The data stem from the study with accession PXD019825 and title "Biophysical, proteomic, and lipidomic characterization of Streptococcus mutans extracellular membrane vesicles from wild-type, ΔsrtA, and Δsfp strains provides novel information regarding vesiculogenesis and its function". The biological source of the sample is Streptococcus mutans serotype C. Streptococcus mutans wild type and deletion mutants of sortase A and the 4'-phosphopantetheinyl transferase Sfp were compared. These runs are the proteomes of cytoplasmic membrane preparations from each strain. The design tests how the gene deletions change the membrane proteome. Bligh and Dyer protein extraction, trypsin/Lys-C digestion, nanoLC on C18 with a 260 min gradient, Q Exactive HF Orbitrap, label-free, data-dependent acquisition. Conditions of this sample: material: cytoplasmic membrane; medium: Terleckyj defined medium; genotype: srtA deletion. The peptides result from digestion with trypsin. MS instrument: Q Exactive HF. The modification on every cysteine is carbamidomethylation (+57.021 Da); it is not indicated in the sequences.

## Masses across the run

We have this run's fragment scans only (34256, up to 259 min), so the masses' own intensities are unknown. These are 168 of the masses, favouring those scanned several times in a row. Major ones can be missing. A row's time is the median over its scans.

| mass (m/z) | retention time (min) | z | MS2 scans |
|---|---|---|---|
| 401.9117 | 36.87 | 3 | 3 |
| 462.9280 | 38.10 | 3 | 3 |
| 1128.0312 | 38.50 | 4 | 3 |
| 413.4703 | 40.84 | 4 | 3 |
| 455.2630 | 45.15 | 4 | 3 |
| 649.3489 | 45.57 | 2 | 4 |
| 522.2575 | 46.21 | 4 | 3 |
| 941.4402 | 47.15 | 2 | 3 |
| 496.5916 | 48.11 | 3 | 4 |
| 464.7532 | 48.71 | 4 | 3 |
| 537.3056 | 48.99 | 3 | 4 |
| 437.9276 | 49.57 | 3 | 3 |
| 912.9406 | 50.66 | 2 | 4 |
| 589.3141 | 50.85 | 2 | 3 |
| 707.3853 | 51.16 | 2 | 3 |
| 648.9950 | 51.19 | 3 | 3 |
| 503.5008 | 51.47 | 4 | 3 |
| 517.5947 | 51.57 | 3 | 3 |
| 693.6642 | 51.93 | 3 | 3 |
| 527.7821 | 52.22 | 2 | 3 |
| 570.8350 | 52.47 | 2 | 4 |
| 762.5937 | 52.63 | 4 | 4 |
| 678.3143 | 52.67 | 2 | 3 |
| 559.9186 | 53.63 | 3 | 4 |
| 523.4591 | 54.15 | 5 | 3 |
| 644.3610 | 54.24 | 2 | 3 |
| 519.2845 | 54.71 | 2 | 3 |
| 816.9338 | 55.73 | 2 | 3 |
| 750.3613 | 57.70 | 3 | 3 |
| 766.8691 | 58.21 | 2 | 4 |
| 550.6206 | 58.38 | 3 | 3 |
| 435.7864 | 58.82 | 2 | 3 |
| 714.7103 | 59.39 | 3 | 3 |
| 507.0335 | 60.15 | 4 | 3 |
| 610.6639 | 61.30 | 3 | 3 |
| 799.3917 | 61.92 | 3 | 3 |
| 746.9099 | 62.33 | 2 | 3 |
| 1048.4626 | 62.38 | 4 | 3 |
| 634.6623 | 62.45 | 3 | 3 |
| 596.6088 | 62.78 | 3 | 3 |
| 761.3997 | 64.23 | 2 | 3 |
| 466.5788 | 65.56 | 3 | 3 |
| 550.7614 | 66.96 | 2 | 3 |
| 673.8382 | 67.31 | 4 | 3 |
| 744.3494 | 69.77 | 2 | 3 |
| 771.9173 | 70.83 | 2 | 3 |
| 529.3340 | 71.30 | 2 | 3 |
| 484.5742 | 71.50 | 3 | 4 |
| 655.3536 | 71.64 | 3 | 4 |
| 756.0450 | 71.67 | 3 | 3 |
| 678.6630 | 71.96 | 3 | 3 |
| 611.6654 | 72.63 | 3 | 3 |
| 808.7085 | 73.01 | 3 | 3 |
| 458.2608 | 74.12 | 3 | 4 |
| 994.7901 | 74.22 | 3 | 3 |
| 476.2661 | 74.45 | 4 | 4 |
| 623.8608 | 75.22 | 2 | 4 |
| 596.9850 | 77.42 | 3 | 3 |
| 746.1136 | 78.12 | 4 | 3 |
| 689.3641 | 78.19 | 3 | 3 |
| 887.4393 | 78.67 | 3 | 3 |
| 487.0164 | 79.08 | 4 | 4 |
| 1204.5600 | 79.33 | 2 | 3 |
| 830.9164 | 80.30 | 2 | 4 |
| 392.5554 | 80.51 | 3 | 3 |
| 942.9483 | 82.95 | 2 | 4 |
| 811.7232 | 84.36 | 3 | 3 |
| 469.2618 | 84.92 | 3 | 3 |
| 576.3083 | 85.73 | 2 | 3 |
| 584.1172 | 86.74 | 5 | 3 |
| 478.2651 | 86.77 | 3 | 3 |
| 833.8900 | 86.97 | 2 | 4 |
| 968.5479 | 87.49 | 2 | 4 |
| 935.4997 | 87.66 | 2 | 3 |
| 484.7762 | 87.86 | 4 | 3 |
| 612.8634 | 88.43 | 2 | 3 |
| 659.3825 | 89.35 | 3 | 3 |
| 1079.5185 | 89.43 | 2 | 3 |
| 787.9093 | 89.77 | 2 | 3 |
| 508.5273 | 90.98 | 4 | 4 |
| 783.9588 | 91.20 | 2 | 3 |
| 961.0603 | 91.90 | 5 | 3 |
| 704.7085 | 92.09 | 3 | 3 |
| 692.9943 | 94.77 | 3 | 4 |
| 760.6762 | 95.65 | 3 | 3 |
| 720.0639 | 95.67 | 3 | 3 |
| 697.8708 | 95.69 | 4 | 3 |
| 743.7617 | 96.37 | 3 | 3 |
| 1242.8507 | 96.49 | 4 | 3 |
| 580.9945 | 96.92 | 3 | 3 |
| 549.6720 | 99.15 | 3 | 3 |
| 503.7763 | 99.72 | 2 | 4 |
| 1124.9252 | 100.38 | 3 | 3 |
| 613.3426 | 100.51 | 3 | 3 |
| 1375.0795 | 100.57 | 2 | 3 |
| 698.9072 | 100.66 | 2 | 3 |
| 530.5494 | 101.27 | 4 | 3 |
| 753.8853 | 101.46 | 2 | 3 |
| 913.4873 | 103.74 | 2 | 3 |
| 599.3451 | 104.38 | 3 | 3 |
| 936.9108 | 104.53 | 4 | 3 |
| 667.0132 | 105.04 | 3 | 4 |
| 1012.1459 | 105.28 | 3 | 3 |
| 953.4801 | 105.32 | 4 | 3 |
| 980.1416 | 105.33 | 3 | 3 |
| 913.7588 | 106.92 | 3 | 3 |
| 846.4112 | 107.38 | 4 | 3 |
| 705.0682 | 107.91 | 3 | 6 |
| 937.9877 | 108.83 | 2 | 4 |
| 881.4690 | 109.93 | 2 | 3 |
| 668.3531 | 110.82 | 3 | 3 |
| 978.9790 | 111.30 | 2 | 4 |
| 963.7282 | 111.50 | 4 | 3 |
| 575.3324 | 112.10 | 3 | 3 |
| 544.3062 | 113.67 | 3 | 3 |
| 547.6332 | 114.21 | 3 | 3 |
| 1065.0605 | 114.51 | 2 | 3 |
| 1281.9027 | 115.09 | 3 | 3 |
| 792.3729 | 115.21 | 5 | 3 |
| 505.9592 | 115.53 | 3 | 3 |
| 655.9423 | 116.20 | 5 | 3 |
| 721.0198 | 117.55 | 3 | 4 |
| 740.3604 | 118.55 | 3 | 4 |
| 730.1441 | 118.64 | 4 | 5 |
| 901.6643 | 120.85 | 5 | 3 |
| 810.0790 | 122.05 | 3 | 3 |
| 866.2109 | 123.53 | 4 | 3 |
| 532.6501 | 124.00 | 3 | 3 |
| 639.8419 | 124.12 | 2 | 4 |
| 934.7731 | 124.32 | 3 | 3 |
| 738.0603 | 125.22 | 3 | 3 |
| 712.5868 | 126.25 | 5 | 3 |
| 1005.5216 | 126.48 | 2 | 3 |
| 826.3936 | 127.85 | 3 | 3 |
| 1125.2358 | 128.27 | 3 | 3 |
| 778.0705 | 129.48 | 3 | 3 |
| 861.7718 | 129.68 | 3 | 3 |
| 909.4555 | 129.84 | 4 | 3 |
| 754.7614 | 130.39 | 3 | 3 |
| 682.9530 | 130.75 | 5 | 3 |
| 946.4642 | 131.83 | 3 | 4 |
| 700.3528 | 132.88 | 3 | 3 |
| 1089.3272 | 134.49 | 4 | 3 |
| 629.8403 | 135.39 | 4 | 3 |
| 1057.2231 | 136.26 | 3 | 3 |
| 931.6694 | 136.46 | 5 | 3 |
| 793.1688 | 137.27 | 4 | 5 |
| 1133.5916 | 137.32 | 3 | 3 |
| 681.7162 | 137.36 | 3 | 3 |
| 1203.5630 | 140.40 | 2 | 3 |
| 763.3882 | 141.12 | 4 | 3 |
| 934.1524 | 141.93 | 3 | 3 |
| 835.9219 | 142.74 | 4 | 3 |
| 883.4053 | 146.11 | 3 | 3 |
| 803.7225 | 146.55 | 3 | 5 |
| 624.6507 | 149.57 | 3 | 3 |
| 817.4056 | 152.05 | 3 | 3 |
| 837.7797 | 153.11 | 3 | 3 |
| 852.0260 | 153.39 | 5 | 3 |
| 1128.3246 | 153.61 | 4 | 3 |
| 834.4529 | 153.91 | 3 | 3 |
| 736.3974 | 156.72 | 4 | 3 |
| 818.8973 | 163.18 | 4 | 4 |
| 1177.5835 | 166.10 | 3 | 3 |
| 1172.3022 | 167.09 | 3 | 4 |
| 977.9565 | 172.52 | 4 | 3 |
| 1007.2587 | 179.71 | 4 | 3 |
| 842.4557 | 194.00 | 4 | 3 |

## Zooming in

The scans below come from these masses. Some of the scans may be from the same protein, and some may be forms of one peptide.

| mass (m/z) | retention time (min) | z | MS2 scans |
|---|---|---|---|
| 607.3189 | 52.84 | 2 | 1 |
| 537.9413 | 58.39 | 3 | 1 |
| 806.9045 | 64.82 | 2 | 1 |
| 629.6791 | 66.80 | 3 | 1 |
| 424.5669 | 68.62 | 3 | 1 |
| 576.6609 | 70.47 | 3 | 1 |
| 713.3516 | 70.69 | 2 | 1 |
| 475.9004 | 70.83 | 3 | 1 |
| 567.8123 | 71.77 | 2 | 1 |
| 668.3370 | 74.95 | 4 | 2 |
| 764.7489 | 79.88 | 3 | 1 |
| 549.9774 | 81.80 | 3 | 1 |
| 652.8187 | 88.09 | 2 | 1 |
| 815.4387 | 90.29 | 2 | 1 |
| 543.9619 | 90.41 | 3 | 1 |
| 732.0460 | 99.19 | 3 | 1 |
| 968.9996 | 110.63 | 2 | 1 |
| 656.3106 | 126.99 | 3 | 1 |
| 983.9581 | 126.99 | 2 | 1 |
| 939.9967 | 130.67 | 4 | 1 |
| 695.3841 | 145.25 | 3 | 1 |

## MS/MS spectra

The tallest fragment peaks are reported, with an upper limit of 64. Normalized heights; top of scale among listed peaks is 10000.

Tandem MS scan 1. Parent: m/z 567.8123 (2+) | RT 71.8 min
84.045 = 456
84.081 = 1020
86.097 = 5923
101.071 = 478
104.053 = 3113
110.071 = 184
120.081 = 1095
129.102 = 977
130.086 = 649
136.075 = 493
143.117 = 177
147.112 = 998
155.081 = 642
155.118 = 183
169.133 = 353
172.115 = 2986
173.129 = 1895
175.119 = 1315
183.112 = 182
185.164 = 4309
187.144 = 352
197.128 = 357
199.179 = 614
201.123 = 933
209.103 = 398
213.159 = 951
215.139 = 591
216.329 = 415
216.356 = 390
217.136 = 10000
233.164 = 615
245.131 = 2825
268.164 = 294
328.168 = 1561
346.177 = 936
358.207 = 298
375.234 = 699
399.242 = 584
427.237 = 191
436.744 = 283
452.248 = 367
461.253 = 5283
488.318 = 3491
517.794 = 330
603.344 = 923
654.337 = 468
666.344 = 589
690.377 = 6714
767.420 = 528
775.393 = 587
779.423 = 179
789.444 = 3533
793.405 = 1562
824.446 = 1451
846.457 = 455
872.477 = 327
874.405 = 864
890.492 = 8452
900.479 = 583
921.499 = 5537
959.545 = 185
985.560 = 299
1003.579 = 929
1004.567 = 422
Assignment: MLTVSDISLR
Confidence: confident, 99%
Close rivals: none close
Protein: ATP-binding cassette domain-containing protein (IGS65_007565, A0AAX1K2G8)
Identified fragments: 86.097: imm(L/I) | 104.053: imm(M) | 173.129: int. TV-CO | 175.119: y1 | 183.112: int. TV-H2O | 187.144: int. LT-CO | 197.128: int. LT-H2O | 201.123: int. TV | 215.139: int. LT | 217.136: a2 | 245.131: b2 | 328.168: b3-H2O | 346.177: b3 | 358.207: y3-NH3 | 375.234: y3 | 427.237: b4-H2O | 436.744: y8-H2O++ | 488.318: y4 | 603.344: y5 | 690.377: y6 | 789.444: y7 | 872.477: y8-H2O | 890.492: y8 | 985.560: y9-H2O | 1003.579: y9

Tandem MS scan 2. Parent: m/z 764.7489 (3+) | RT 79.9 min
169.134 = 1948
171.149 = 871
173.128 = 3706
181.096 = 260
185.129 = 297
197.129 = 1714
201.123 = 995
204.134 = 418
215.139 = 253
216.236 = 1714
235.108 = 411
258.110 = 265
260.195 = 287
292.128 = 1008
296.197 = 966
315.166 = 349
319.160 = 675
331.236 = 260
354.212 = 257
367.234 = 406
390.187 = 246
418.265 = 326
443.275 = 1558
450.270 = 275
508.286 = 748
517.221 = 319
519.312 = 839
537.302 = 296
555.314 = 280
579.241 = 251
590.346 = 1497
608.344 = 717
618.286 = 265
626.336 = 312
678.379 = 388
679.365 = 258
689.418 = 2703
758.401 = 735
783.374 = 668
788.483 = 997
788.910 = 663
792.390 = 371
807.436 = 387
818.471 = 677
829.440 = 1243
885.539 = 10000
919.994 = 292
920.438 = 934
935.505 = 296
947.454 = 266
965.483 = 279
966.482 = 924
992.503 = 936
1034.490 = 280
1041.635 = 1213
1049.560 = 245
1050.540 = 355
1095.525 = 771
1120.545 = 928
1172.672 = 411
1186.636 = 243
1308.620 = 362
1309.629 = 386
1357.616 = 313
Assignment: SINSDKLAYQMGVPVVATSALK
Confidence: confident, 99%
Close rivals: none close
Protein: Ferrous iron transport protein B (feoB, Q8DVC3)
Identified fragments: 169.134: int. VP-CO | 173.128: a2 | 185.129: int. LA | 197.129: int. VP | 201.123: b2 | 235.108: int. AY | 260.195: y2 | 292.128: int. YQ | 296.197: int. VPV | 315.166: b3 | 331.236: y3 | 367.234: int. PVVA | 418.265: y4 | 443.275: y9++ | 517.221: b5 | 519.312: y5 | 555.314: int. PVVATS | 590.346: y6 | 689.418: y7 | 758.401: b7 | 788.483: y8 | 829.440: b8 | 885.539: y9 | 992.503: b9 | 1041.635: y11 | 1120.545: b10 | 1172.672: y12 | 1308.620: b12 | 1309.629: b12 isotope

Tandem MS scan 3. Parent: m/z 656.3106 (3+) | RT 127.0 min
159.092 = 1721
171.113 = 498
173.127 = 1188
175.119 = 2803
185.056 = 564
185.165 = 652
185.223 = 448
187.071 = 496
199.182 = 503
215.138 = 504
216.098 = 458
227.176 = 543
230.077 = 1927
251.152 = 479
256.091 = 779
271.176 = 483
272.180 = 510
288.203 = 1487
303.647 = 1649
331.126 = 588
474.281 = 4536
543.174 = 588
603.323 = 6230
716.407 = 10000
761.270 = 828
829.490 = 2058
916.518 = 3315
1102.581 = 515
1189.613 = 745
Assignment: DNTNDFASGESILEWIR
Confidence: confident, 99%
Close rivals: none close
Protein: ATP-binding cassette domain-containing protein (IGS65_007565, A0AAX1K2G8)
Identified fragments: 159.092: imm(W) | 175.119: y1 | 187.071: int. GE | 199.182: int. IL-CO | 216.098: int. NT | 227.176: int. IL | 230.077: b2 | 271.176: y2-NH3 | 288.203: y2 | 331.126: b3 | 474.281: y3 | 543.174: b5-NH3 | 603.323: y4 | 716.407: y5 | 761.270: b7-NH3 | 829.490: y6 | 916.518: y7 | 1102.581: y9 | 1189.613: y10

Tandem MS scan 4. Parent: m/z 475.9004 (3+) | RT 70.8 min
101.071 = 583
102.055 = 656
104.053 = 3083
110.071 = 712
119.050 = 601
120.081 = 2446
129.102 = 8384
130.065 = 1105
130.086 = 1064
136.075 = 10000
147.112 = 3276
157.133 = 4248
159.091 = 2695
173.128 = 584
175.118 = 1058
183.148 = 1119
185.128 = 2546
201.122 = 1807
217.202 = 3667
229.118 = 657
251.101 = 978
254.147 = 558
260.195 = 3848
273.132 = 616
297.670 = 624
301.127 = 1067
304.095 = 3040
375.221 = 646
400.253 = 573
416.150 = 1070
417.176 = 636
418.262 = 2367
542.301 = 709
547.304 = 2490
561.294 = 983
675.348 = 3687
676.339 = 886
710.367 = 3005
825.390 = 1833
Assignment: ALMGDIDYEGTIK
Confidence: confident, 99%
Close rivals: none close
Protein: ATP-binding cassette domain-containing protein (IGS65_007565, A0AAX1K2G8)
Identified fragments: 102.055: imm(E) | 104.053: imm(M) | 129.102: y1-H2O | 130.086: y1-NH3 | 136.075: imm(Y) | 147.112: y1 | 157.133: a2 | 185.128: b2 | 201.122: y4-NH3++ | 229.118: int. DI | 260.195: y2 | 304.095: int. MGD | 400.253: y4-H2O | 417.176: int. LMGD | 418.262: y4 | 547.304: y5 | 710.367: y6 | 825.390: y7

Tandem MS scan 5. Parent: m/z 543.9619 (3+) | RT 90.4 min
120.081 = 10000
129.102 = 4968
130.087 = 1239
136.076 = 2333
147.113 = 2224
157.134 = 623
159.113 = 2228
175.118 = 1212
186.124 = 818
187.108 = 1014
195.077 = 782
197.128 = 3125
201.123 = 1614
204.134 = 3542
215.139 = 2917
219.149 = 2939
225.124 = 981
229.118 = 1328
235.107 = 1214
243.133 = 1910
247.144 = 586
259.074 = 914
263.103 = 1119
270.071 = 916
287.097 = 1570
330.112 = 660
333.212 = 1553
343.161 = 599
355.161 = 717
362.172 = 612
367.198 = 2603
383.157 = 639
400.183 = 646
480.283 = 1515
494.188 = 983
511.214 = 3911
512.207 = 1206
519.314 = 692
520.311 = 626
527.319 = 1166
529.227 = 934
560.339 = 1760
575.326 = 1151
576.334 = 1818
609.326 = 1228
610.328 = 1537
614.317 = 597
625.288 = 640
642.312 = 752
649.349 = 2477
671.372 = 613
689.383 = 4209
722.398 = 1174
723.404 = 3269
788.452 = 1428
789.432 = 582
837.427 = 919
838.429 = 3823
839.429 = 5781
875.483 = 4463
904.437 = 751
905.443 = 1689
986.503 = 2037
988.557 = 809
Assignment: EIGNDLLSVENLSVK
Confidence: confident, 99%
Close rivals: none close
Protein: ATP-binding cassette domain-containing protein (IGS65_007565, A0AAX1K2G8)
Identified fragments: 129.102: y1-H2O | 130.087: y1-NH3 | 147.113: y1 | 215.139: a2 | 225.124: b2-H2O | 243.133: b2 | 287.097: int. GND | 333.212: y3 | 343.161: int. NDL | 400.183: int. IGND | 511.214: b5-H2O | 512.207: b5-NH3 | 529.227: b5 | 560.339: y5 | 614.317: a6 | 625.288: b6-NH3 | 642.312: b6 | 671.372: y6-H2O | 689.383: y6 | 788.452: y7 | 875.483: y8 | 988.557: y9
Likely also present: KLGIDFDDLELYGK, charge 3, m/z 542.62; its peaks: 204.134: y2 | 367.198: y3 | 480.283: y4 | 527.319: b5 | 609.326: y5 | 904.437: b8

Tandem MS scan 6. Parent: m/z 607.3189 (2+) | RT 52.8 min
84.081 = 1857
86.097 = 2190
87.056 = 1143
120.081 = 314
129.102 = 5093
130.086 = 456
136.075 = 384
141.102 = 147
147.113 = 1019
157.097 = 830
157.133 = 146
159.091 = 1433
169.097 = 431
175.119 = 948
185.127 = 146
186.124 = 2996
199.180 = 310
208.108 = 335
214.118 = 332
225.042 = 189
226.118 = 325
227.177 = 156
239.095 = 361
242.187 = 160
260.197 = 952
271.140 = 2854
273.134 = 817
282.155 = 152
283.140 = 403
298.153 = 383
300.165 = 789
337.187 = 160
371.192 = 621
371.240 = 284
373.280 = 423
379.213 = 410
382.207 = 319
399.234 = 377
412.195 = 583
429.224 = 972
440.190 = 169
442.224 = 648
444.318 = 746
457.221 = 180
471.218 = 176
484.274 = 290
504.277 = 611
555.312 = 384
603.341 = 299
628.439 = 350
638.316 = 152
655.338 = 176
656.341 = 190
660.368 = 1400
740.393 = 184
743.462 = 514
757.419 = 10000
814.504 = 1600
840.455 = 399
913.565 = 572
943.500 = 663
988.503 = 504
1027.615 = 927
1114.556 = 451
Assignment: VGNWPGVTVER
Confidence: confident, 99%
Close rivals: none close
Protein: Ferrous iron transport protein B (feoB, Q8DVC3)
Identified fragments: 87.056: imm(N) | 129.102: a2 | 157.097: b2 | 159.091: imm(W) | 175.119: y1 | 271.140: b3 | 379.213: y7++ | 429.224: a4 | 440.190: b4-NH3 | 457.221: b4 | 504.277: y4 | 603.341: y5 | 660.368: y6 | 740.393: y7-NH3 | 757.419: y7 | 943.500: y8 | 1114.556: y10
Likely also present: GKNVADAIAILK, charge 2, m/z 606.87; its peaks: 147.113: y1 | 186.124: b2 | 260.197: y2 | 300.165: b3 | 373.280: y3 | 399.234: b4 | 444.318: y4 | 628.439: y6 | 743.462: y7 | 814.504: y8 | 840.455: b9 | 913.565: y9 | 1027.615: y10

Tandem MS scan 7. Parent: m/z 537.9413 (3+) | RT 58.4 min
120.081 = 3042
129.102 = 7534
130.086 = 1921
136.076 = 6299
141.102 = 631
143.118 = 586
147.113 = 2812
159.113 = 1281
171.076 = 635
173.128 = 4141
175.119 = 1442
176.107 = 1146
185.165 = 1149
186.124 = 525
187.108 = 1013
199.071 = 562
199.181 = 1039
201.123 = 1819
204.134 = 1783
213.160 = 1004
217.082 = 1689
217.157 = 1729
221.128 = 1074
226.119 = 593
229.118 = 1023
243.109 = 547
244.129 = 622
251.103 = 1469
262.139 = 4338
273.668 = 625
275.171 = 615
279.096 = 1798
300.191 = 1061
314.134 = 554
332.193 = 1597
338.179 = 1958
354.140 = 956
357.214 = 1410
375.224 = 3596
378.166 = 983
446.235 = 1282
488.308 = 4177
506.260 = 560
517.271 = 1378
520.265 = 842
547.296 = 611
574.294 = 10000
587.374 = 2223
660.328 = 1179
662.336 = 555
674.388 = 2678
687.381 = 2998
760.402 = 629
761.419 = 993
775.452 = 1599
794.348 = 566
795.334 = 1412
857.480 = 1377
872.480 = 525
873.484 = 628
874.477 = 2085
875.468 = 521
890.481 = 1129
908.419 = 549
Assignment: FTAGNTYGLIGANGAGK
Confidence: confident, 99%
Close rivals: none close
Protein: ATP-binding cassette domain-containing protein (IGS65_007565, A0AAX1K2G8)
Identified fragments: 120.081: imm(F) | 129.102: y1-H2O | 130.086: y1-NH3 | 136.076: imm(Y) | 147.113: y1 | 186.124: y2-H2O | 187.108: y2-NH3 | 204.134: y2 | 221.128: a2 | 243.109: int. AGN | 275.171: y3 | 332.193: y4 | 446.235: y5 | 517.271: y6 | 574.294: y7 | 687.381: y8 | 794.348: b8-H2O | 795.334: b8-NH3 | 857.480: y10 | 908.419: b9-NH3

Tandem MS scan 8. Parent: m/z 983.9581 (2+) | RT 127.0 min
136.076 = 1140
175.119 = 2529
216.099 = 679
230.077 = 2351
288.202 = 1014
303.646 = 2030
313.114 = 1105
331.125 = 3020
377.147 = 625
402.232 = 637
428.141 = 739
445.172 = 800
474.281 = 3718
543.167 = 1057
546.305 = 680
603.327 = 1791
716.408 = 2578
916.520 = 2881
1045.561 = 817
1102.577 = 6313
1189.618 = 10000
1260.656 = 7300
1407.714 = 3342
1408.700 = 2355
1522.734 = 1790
Same neutral mass as scan 3, in a different charge state and at about the same time. The peaks in common include that scan's y1, y2, y3, y4, y5, y7, y9 and y10.
Assignment: DNTNDFASGESILEWIR
Confidence: confident, 99%
Close rivals: none close
Protein: ATP-binding cassette domain-containing protein (IGS65_007565, A0AAX1K2G8)
Identified fragments: 175.119: y1 | 216.099: int. NT | 230.077: b2 | 288.202: y2 | 313.114: b3-H2O | 331.125: b3 | 377.147: int. NDF | 428.141: b4-NH3 | 445.172: b4 | 474.281: y3 | 543.167: b5-NH3 | 603.327: y4 | 716.408: y5 | 916.520: y7 | 1045.561: y8 | 1102.577: y9 | 1189.618: y10 | 1260.656: y11 | 1407.714: y12 | 1522.734: y13

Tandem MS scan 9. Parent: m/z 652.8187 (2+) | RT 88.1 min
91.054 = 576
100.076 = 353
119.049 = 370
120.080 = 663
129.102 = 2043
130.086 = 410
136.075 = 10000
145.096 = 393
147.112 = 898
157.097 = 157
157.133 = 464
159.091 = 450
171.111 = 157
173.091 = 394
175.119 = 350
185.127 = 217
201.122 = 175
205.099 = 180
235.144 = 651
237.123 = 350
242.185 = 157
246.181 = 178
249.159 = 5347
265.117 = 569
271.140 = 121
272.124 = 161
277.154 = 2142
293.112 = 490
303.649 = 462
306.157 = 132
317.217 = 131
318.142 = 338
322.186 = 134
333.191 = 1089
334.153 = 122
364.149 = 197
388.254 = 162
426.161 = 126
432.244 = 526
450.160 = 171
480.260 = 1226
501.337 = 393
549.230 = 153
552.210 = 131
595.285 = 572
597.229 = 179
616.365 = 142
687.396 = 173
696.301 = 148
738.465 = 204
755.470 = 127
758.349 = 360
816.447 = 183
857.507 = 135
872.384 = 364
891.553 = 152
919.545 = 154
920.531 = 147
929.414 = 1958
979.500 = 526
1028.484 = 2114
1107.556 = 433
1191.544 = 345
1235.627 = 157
Assignment: LYVGNYDFWK
Confidence: confident, 99%
Close rivals: none close
Protein: ATP-binding cassette domain-containing protein (IGS65_007565, A0AAX1K2G8)
Identified fragments: 120.080: imm(F) | 129.102: y1-H2O | 130.086: y1-NH3 | 136.075: imm(Y) | 147.112: y1 | 157.097: int. VG | 159.091: imm(W) | 249.159: a2 | 271.140: int. VGN | 277.154: b2 | 306.157: int. FW-CO | 333.191: y2 | 334.153: int. FW | 450.160: int. GNYD | 480.260: y3 | 595.285: y4 | 758.349: y5 | 872.384: y6 | 929.414: y7 | 1028.484: y8 | 1191.544: y9
Likely also present: ATYEAALKQYEADLAAVK, charge 3, m/z 652.34; its peaks: 173.091: b2 | 246.181: y2 | 317.217: y3 | 388.254: y4 | 501.337: y5 | 616.365: y6 | 816.447: y8

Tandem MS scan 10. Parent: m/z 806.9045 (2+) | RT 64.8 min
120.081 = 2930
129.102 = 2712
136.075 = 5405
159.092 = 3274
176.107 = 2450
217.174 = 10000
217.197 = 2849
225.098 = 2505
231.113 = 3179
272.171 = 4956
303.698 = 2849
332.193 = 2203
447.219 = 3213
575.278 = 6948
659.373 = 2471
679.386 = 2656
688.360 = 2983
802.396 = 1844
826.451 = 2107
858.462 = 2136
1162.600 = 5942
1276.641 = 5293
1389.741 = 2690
Compared with scan 7, the neutral mass is about 0.99 Da heavier. The peaks in common include scan 7's y4. Shifted by that mass: that scan's y5 to 447.219, y7 to 575.278, y8 to 688.360, y10 to 858.462.
Assignment: FTAGNTYGLIGAN(deam)GAGK
Confidence: probable, 90%
Close rivals: none close
Protein: ATP-binding cassette domain-containing protein (IGS65_007565, A0AAX1K2G8)
Identified fragments: 120.081: imm(F) | 129.102: y1-H2O | 136.075: imm(Y) | 231.113: b2-H2O | 332.193: y4 | 447.219: y5 | 575.278: y7 | 688.360: y8 | 858.462: y10

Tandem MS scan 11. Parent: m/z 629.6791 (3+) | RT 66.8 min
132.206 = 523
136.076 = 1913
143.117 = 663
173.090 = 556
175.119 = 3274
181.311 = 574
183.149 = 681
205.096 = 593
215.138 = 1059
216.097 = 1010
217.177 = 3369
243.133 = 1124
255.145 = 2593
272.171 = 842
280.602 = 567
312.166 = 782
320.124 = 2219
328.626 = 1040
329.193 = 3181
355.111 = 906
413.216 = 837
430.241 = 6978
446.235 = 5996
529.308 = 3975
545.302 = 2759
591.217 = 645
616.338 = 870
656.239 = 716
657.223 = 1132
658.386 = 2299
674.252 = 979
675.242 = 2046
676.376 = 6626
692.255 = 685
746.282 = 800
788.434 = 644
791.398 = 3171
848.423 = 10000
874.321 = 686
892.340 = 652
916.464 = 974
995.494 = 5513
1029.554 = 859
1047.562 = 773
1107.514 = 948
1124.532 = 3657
Assignment: KMLDKIELEEIVPSSR
Confidence: probable, 90%
Close rivals: none close
Protein: ATP-binding cassette domain-containing protein (IGS65_007565, A0AAX1K2G8)
Identified fragments: 175.119: y1 | 446.235: y4 | 545.302: y5 | 658.386: y6 | 916.464: y8 | 1029.554: y9

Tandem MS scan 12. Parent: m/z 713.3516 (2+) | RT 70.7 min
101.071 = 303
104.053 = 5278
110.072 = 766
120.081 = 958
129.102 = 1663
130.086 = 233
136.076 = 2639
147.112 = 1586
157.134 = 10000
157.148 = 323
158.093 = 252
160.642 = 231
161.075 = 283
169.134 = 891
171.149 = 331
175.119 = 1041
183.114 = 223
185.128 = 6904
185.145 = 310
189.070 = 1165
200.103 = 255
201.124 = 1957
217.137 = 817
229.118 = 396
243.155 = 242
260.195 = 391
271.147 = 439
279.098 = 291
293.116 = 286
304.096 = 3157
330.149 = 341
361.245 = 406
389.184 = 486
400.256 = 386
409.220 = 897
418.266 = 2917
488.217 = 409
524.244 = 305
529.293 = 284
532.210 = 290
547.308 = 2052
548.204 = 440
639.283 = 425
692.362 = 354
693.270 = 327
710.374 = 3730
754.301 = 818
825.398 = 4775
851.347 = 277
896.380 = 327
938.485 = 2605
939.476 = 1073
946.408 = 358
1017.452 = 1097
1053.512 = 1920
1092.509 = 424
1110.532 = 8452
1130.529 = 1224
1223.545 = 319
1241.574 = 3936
Same neutral mass as scan 4, in a different charge state and at about the same time. Shared peaks include that scan's b2, y1, y2, y4, y5, y6 and y7.
Assignment: ALMGDIDYEGTIK
Confidence: confident, 99%
Close rivals: none close
Protein: ATP-binding cassette domain-containing protein (IGS65_007565, A0AAX1K2G8)
Identified fragments: 104.053: imm(M) | 129.102: y1-H2O | 130.086: y1-NH3 | 136.076: imm(Y) | 147.112: y1 | 157.134: a2 | 161.075: int. MG-CO | 185.128: b2 | 189.070: int. MG | 201.124: int. DI-CO | 229.118: int. DI | 260.195: y2 | 279.098: int. DY | 304.096: int. MGD | 361.245: y3 | 400.256: y4-H2O | 418.266: y4 | 488.217: b5 | 529.293: y5-H2O | 547.308: y5 | 692.362: y6-H2O | 710.374: y6 | 825.398: y7 | 938.485: y8 | 1053.512: y9 | 1110.532: y10 | 1241.574: y11

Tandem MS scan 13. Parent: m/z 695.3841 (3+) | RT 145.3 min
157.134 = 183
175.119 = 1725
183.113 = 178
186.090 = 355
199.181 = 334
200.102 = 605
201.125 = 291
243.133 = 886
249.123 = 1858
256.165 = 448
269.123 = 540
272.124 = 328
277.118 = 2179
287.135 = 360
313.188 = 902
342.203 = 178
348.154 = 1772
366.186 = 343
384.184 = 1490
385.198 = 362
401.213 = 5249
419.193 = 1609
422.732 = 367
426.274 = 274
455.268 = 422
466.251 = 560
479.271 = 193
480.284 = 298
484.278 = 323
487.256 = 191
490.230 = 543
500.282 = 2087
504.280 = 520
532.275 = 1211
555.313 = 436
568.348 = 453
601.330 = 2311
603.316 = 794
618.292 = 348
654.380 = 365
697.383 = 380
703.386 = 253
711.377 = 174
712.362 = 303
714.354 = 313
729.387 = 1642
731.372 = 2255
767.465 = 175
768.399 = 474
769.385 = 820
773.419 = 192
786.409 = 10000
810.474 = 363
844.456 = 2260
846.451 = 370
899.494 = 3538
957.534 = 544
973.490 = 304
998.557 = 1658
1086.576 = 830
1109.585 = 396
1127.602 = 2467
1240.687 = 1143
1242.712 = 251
Assignment: FEAAIAQIIEVLGQTVPER
Confidence: confident, 99%
Close rivals: none close
Protein: Ferrous iron transport protein B (feoB, Q8DVC3)
Identified fragments: 175.119: y1 | 183.113: int. TV-H2O | 200.102: int. AQ | 201.125: int. TV | 243.133: int. IE | 249.123: a2 | 256.165: int. AAI | 272.124: int. EAA | 277.118: b2 | 287.135: y2-NH3 | 313.188: int. IAQ | 342.203: int. IEV | 348.154: b3 | 384.184: y3-NH3 | 385.198: y7-NH3++ | 401.213: y3 | 419.193: b4 | 484.278: int. QIIE | 500.282: y4 | 504.280: a5 | 532.275: b5 | 601.330: y5 | 603.316: b6 | 711.377: y6-H2O | 712.362: y6-NH3 | 729.387: y6 | 731.372: b7 | 768.399: y7-H2O | 769.385: y7-NH3 | 786.409: y7 | 844.456: b8 | 899.494: y8 | 957.534: b9 | 998.557: y9 | 1086.576: b10 | 1109.585: y10-H2O | 1127.602: y10 | 1240.687: y11

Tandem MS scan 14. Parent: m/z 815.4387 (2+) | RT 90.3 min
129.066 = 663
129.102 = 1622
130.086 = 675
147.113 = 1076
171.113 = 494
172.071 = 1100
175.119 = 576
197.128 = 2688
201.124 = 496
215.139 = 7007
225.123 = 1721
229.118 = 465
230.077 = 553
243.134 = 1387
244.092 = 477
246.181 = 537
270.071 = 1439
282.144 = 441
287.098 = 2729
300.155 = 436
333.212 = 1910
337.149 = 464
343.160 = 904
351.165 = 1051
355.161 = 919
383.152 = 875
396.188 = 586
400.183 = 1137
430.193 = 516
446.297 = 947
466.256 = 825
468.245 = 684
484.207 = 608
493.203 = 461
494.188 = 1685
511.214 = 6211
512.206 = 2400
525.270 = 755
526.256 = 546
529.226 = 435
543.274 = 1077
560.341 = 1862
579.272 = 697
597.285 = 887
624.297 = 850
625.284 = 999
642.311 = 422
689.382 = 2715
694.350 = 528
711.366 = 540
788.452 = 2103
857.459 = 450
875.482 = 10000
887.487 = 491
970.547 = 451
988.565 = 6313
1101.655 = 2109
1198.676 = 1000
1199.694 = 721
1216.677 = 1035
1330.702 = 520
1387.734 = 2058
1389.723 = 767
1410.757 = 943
Same neutral mass as scan 5, in a different charge state and at about the same time. The peaks in common include that scan's b6, y1, y3, y5, y6, y7, y8 and y9.
Assignment: EIGNDLLSVENLSVK
Confidence: confident, 99%
Close rivals: none close
Protein: ATP-binding cassette domain-containing protein (IGS65_007565, A0AAX1K2G8)
Identified fragments: 129.102: y1-H2O | 130.086: y1-NH3 | 147.113: y1 | 171.113: int. IG | 172.071: int. GN | 201.124: int. LS | 215.139: a2 | 225.123: b2-H2O | 229.118: int. DL | 230.077: int. ND | 243.134: b2 | 244.092: int. EN | 246.181: y2 | 282.144: b3-H2O | 287.098: int. GND | 300.155: b3 | 333.212: y3 | 343.160: int. NDL | 396.188: b4-H2O | 400.183: int. IGND | 430.193: int. SVEN | 446.297: y4 | 511.214: b5-H2O | 529.226: b5 | 560.341: y5 | 624.297: b6-H2O | 625.284: b6-NH3 | 642.311: b6 | 689.382: y6 | 788.452: y7 | 875.482: y8 | 970.547: y9-H2O | 988.565: y9 | 1101.655: y10 | 1198.676: y11-H2O | 1216.677: y11 | 1387.734: y13

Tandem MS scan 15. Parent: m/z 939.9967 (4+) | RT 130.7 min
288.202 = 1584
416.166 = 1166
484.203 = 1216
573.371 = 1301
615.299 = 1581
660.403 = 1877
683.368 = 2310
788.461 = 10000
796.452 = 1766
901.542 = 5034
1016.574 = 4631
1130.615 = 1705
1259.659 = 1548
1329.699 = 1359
Assignment: IDGESILDNISFTLNPGDKTAIIAQNDIQSTALIR
Confidence: probable, 90%
Close rivals: none close
Protein: ATP-binding cassette domain-containing protein (IGS65_007565, A0AAX1K2G8)
Identified fragments: 288.202: y2 | 484.203: b5-H2O | 573.371: y5 | 615.299: b6 | 660.403: y6 | 788.461: y7 | 901.542: y8 | 1016.574: y9 | 1130.615: y10 | 1329.699: y12

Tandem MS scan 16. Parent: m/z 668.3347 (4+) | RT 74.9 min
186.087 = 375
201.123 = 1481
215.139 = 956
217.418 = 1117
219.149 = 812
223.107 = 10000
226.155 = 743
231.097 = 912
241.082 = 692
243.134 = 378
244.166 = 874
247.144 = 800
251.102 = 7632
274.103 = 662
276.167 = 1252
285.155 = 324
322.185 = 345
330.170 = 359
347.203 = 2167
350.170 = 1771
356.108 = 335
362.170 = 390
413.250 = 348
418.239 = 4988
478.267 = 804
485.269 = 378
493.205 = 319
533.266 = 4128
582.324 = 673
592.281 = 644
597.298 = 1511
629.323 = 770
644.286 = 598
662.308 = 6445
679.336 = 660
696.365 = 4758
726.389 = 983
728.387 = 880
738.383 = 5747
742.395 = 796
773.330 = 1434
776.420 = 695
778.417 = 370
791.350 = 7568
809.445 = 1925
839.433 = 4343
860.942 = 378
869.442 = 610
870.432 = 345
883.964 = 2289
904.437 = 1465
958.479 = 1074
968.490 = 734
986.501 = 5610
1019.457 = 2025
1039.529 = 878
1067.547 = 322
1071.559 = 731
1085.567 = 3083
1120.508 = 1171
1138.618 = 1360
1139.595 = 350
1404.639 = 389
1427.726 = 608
Assignment: unknown
Several fragments fit a peptide of similar m/z: NPKGEAVITEVKGQVTDIEEDAATR, charge 4, m/z 668.34; its peaks: 276.167: y2 | 347.203: y3 | 418.239: y4 | 533.266: y5 | 597.298: b6 | 662.308: y6 | 696.365: b7 | 791.350: y7 | 904.437: y8 | 1019.457: y9 | 1120.508: y10 | 1138.618: b11

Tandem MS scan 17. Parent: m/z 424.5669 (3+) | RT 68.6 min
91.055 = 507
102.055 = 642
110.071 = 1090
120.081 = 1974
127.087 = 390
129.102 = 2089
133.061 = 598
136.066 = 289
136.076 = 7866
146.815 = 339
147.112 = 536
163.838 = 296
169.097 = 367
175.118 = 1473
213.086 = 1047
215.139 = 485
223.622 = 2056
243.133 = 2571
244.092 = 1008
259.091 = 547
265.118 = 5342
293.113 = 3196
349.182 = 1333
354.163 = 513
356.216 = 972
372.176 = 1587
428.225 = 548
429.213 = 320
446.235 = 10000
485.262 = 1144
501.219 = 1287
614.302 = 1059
Assignment: IELEEIVPSSR
Confidence: confident, 99%
Close rivals: none close
Protein: ATP-binding cassette domain-containing protein (IGS65_007565, A0AAX1K2G8)
Identified fragments: 102.055: imm(E) | 175.118: y1 | 215.139: a2 | 223.622: y4++ | 243.133: b2 | 259.091: int. EE | 349.182: y3 | 354.163: int. ELE-H2O | 356.216: b3 | 372.176: int. ELE | 428.225: y4-H2O | 429.213: y4-NH3 | 446.235: y4 | 485.262: b4 | 501.219: int. ELEE | 614.302: b5

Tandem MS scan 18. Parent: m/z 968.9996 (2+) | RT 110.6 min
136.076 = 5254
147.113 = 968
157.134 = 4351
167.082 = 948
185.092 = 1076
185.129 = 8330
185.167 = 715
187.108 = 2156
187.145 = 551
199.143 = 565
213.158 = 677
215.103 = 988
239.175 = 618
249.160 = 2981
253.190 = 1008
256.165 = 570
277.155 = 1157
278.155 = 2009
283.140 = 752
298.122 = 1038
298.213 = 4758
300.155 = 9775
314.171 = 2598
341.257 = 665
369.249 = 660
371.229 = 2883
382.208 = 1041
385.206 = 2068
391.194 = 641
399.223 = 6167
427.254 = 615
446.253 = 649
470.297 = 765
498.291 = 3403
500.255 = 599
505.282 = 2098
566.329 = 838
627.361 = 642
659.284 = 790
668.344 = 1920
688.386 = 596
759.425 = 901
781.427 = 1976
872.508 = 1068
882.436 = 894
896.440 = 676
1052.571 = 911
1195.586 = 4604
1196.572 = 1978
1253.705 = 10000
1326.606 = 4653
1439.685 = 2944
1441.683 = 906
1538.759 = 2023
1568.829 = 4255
Assignment: AIDVVIMGNQDLYNIMK
Confidence: confident, 99%
Close rivals: none close
Protein: ATP-binding cassette domain-containing protein (IGS65_007565, A0AAX1K2G8)
Identified fragments: 136.076: imm(Y) | 147.113: y1 | 157.134: a2 | 185.129: b2 | 185.167: int. VI-CO | 187.108: int. DV-CO | 199.143: int. VV | 213.158: int. VI | 215.103: int. DV | 249.160: int. LY-CO | 277.155: int. LY | 278.155: y2 | 300.155: b3 | 314.171: int. DVV | 371.229: a4 | 391.194: int. LYN | 399.223: b4 | 427.254: int. IDVV | 470.297: a5 | 498.291: b5 | 505.282: y4 | 668.344: y5 | 781.427: y6 | 896.440: y7 | 1195.586: y10 | 1326.606: y11 | 1439.685: y12 | 1538.759: y13
Likely also present: LALAPSMPGQVIALELGEK, charge 2, m/z 969.04; its peaks: 298.213: b3 | 369.249: b4 | 688.386: y6 | 759.425: y7 | 872.508: y8 | 1253.705: y12 | 1568.829: y15

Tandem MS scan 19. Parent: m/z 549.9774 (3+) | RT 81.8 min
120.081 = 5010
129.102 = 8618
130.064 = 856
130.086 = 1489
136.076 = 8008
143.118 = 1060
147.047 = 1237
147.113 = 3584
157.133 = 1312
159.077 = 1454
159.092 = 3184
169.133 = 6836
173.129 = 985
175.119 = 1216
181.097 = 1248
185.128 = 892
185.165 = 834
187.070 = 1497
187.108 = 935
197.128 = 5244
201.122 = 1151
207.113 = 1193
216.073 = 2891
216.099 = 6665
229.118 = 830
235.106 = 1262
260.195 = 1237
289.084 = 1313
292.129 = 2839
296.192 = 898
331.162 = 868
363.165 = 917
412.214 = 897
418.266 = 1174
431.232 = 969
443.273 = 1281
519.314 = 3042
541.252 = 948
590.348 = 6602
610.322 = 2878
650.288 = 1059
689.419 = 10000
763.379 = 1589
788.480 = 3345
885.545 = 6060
Compared with scan 2, the neutral mass is about 644.31 Da lighter. Recurring here: scan 2's y2, y4, y5, y6, y7, y8, y9 and y9++. Shifted by that mass: that scan's b8 to 185.128 (b2 here).
Assignment: LAYQMGVPVVATSALK
Confidence: confident, 99%
Close rivals: none close
Protein: Ferrous iron transport protein B (feoB, Q8DVC3)
Identified fragments: 129.102: y1-H2O | 130.086: y1-NH3 | 136.076: imm(Y) | 147.113: y1 | 157.133: a2 | 159.077: int. SA | 169.133: int. VP-CO | 185.128: b2 | 197.128: int. VP | 201.122: y4-NH3++ | 207.113: int. AY-CO | 235.106: int. AY | 260.195: y2 | 292.129: int. YQ | 331.162: int. ATSA | 363.165: int. AYQ | 418.266: y4 | 443.273: y9++ | 519.314: y5 | 590.348: y6 | 689.419: y7 | 763.379: b7 | 788.480: y8 | 885.545: y9

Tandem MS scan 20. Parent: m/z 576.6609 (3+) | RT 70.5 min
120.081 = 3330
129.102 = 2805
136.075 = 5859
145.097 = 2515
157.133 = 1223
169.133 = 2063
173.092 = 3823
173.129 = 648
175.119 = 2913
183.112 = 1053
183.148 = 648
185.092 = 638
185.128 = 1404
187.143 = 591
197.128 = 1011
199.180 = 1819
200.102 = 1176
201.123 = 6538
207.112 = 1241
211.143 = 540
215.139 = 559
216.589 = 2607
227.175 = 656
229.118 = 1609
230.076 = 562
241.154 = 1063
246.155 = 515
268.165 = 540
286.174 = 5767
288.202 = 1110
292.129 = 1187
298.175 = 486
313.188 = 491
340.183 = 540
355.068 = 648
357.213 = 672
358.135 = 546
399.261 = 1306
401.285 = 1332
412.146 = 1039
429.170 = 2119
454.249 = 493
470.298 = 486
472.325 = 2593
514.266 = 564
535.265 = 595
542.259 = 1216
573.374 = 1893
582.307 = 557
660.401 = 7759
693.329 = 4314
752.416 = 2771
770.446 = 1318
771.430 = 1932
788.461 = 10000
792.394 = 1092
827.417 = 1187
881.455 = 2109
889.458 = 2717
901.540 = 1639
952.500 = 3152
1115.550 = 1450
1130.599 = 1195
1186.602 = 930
Against scan 15, the neutral mass is about 2029.00 Da lighter. The peaks in common include that scan's y2, y5, y6, y7, y8 and y10.
Assignment: TAIIAQNDIQSTALIR
Confidence: confident, 99%
Close rivals: none close
Protein: ATP-binding cassette domain-containing protein (IGS65_007565, A0AAX1K2G8)
Identified fragments: 145.097: a2 | 157.133: int. AI-CO | 173.092: b2 | 175.119: y1 | 185.128: int. AI | 199.180: int. II-CO | 200.102: int. AQ | 227.175: int. II | 230.076: int. ND | 268.165: b3-H2O | 286.174: b3 | 288.202: y2 | 313.188: int. IAQ | 358.135: int. QND | 399.261: b4 | 401.285: y3 | 429.170: int. AQND | 470.298: b5 | 472.325: y4 | 573.374: y5 | 660.401: y6 | 770.446: y7-H2O | 771.430: y7-NH3 | 788.461: y7 | 827.417: b8 | 901.540: y8 | 1130.599: y10
Likely also present: DITTLAYAEGLQAHAR, charge 3, m/z 577.30; its peaks: 229.118: b2 | 246.155: y2 | 454.249: y4 | 582.307: y5 | 752.416: y7 | 881.455: y8 | 952.500: y9 | 1115.550: y10

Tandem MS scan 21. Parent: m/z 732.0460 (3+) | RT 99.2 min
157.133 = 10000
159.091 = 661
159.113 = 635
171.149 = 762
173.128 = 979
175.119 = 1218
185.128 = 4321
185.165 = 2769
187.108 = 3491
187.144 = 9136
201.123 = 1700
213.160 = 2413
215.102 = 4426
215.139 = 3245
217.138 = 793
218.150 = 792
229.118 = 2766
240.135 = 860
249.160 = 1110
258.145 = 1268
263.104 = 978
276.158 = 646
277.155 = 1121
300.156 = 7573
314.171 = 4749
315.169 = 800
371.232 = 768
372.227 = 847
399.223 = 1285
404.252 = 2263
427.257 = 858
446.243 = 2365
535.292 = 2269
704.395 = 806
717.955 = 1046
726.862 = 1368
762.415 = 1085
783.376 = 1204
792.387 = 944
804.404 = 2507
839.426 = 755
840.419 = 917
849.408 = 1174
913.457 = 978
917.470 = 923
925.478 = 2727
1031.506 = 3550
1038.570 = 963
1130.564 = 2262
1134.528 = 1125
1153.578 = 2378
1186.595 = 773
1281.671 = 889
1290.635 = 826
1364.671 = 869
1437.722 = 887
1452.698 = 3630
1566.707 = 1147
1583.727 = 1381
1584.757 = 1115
Relative to scan 18, the neutral mass is about 257.13 Da heavier. The peaks in common include scan 18's b2, b3 and b4. Shifted by that mass: that scan's y1 to 404.252 (y3 here), y2 to 535.292 (y4 here), y4 to 762.415 (y6 here), y5 to 925.478 (y7 here), y6 to 1038.570 (y8 here).
Assignment: AIDVVIMGNQDLYNIMKEK
Confidence: confident, 99%
Close rivals: none close
Protein: ATP-binding cassette domain-containing protein (IGS65_007565, A0AAX1K2G8)
Identified fragments: 157.133: a2 | 185.128: b2 | 185.165: int. VI-CO | 187.108: int. DV-CO | 201.123: int. ID-CO | 213.160: int. VI | 215.102: int. DV | 229.118: int. ID | 249.160: int. LY-CO | 258.145: y2-H2O | 276.158: y2 | 277.155: int. LY | 300.156: b3 | 314.171: int. DVV | 399.223: b4 | 404.252: y3 | 427.257: int. IDVV | 535.292: y4 | 726.862: y12++ | 762.415: y6 | 783.376: y13-H2O++ | 792.387: y13++ | 840.419: y14-NH3++ | 925.478: y7 | 1038.570: y8 | 1153.578: y9 | 1281.671: y10 | 1452.698: y12 | 1566.707: y13-NH3 | 1583.727: y13

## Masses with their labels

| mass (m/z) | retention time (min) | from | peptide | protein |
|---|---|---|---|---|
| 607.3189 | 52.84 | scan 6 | VGNWPGVTVER | feoB |
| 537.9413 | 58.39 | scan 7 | FTAGNTYGLIGANGAGK | ATP-binding cassette domain-containing protein (A0AAX1K2G8) |
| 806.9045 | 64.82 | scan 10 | FTAGNTYGLIGAN(deam)GAGK | ATP-binding cassette domain-containing protein (A0AAX1K2G8) |
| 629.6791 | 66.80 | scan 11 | KMLDKIELEEIVPSSR | ATP-binding cassette domain-containing protein (A0AAX1K2G8) |
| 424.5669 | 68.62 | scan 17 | IELEEIVPSSR | ATP-binding cassette domain-containing protein (A0AAX1K2G8) |
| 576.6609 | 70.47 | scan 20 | TAIIAQNDIQSTALIR | ATP-binding cassette domain-containing protein (A0AAX1K2G8) |
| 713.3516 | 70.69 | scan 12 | ALMGDIDYEGTIK | ATP-binding cassette domain-containing protein (A0AAX1K2G8) |
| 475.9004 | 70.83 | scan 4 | ALMGDIDYEGTIK | ATP-binding cassette domain-containing protein (A0AAX1K2G8) |
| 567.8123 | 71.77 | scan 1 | MLTVSDISLR | ATP-binding cassette domain-containing protein (A0AAX1K2G8) |
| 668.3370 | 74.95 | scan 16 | unknown | - |
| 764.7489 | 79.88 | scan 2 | SINSDKLAYQMGVPVVATSALK | feoB |
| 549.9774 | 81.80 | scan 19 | LAYQMGVPVVATSALK | feoB |
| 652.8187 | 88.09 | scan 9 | LYVGNYDFWK | ATP-binding cassette domain-containing protein (A0AAX1K2G8) |
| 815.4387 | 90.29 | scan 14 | EIGNDLLSVENLSVK | ATP-binding cassette domain-containing protein (A0AAX1K2G8) |
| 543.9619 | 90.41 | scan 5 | EIGNDLLSVENLSVK | ATP-binding cassette domain-containing protein (A0AAX1K2G8) |
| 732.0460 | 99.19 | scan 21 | AIDVVIMGNQDLYNIMKEK | ATP-binding cassette domain-containing protein (A0AAX1K2G8) |
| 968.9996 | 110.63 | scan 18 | AIDVVIMGNQDLYNIMK | ATP-binding cassette domain-containing protein (A0AAX1K2G8) |
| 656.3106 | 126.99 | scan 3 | DNTNDFASGESILEWIR | ATP-binding cassette domain-containing protein (A0AAX1K2G8) |
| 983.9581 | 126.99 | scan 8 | DNTNDFASGESILEWIR | ATP-binding cassette domain-containing protein (A0AAX1K2G8) |
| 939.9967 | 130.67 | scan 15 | IDGESILDNISFTLNPGDKTAIIAQNDIQSTALIR | ATP-binding cassette domain-containing protein (A0AAX1K2G8) |
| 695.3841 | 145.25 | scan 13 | FEAAIAQIIEVLGQTVPER | feoB |

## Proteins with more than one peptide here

- Scans 1, 3, 4, 5, 7, 8, 9, 10, 11, 12, 14, 15, 17, 18, 20 and 21: 12 peptides of ATP-binding cassette domain-containing protein (IGS65_007565, A0AAX1K2G8). These scans cover residues 1-10, 24-40, 81-99, 232-241, 287-302, 314-376 and 389-405 of its 539 residues.
- Scans 2, 6, 13 and 19: 4 peptides of Ferrous iron transport protein B (feoB, Q8DVC3). These scans cover residues 28-38, 124-145 and 176-194 of its 716 residues.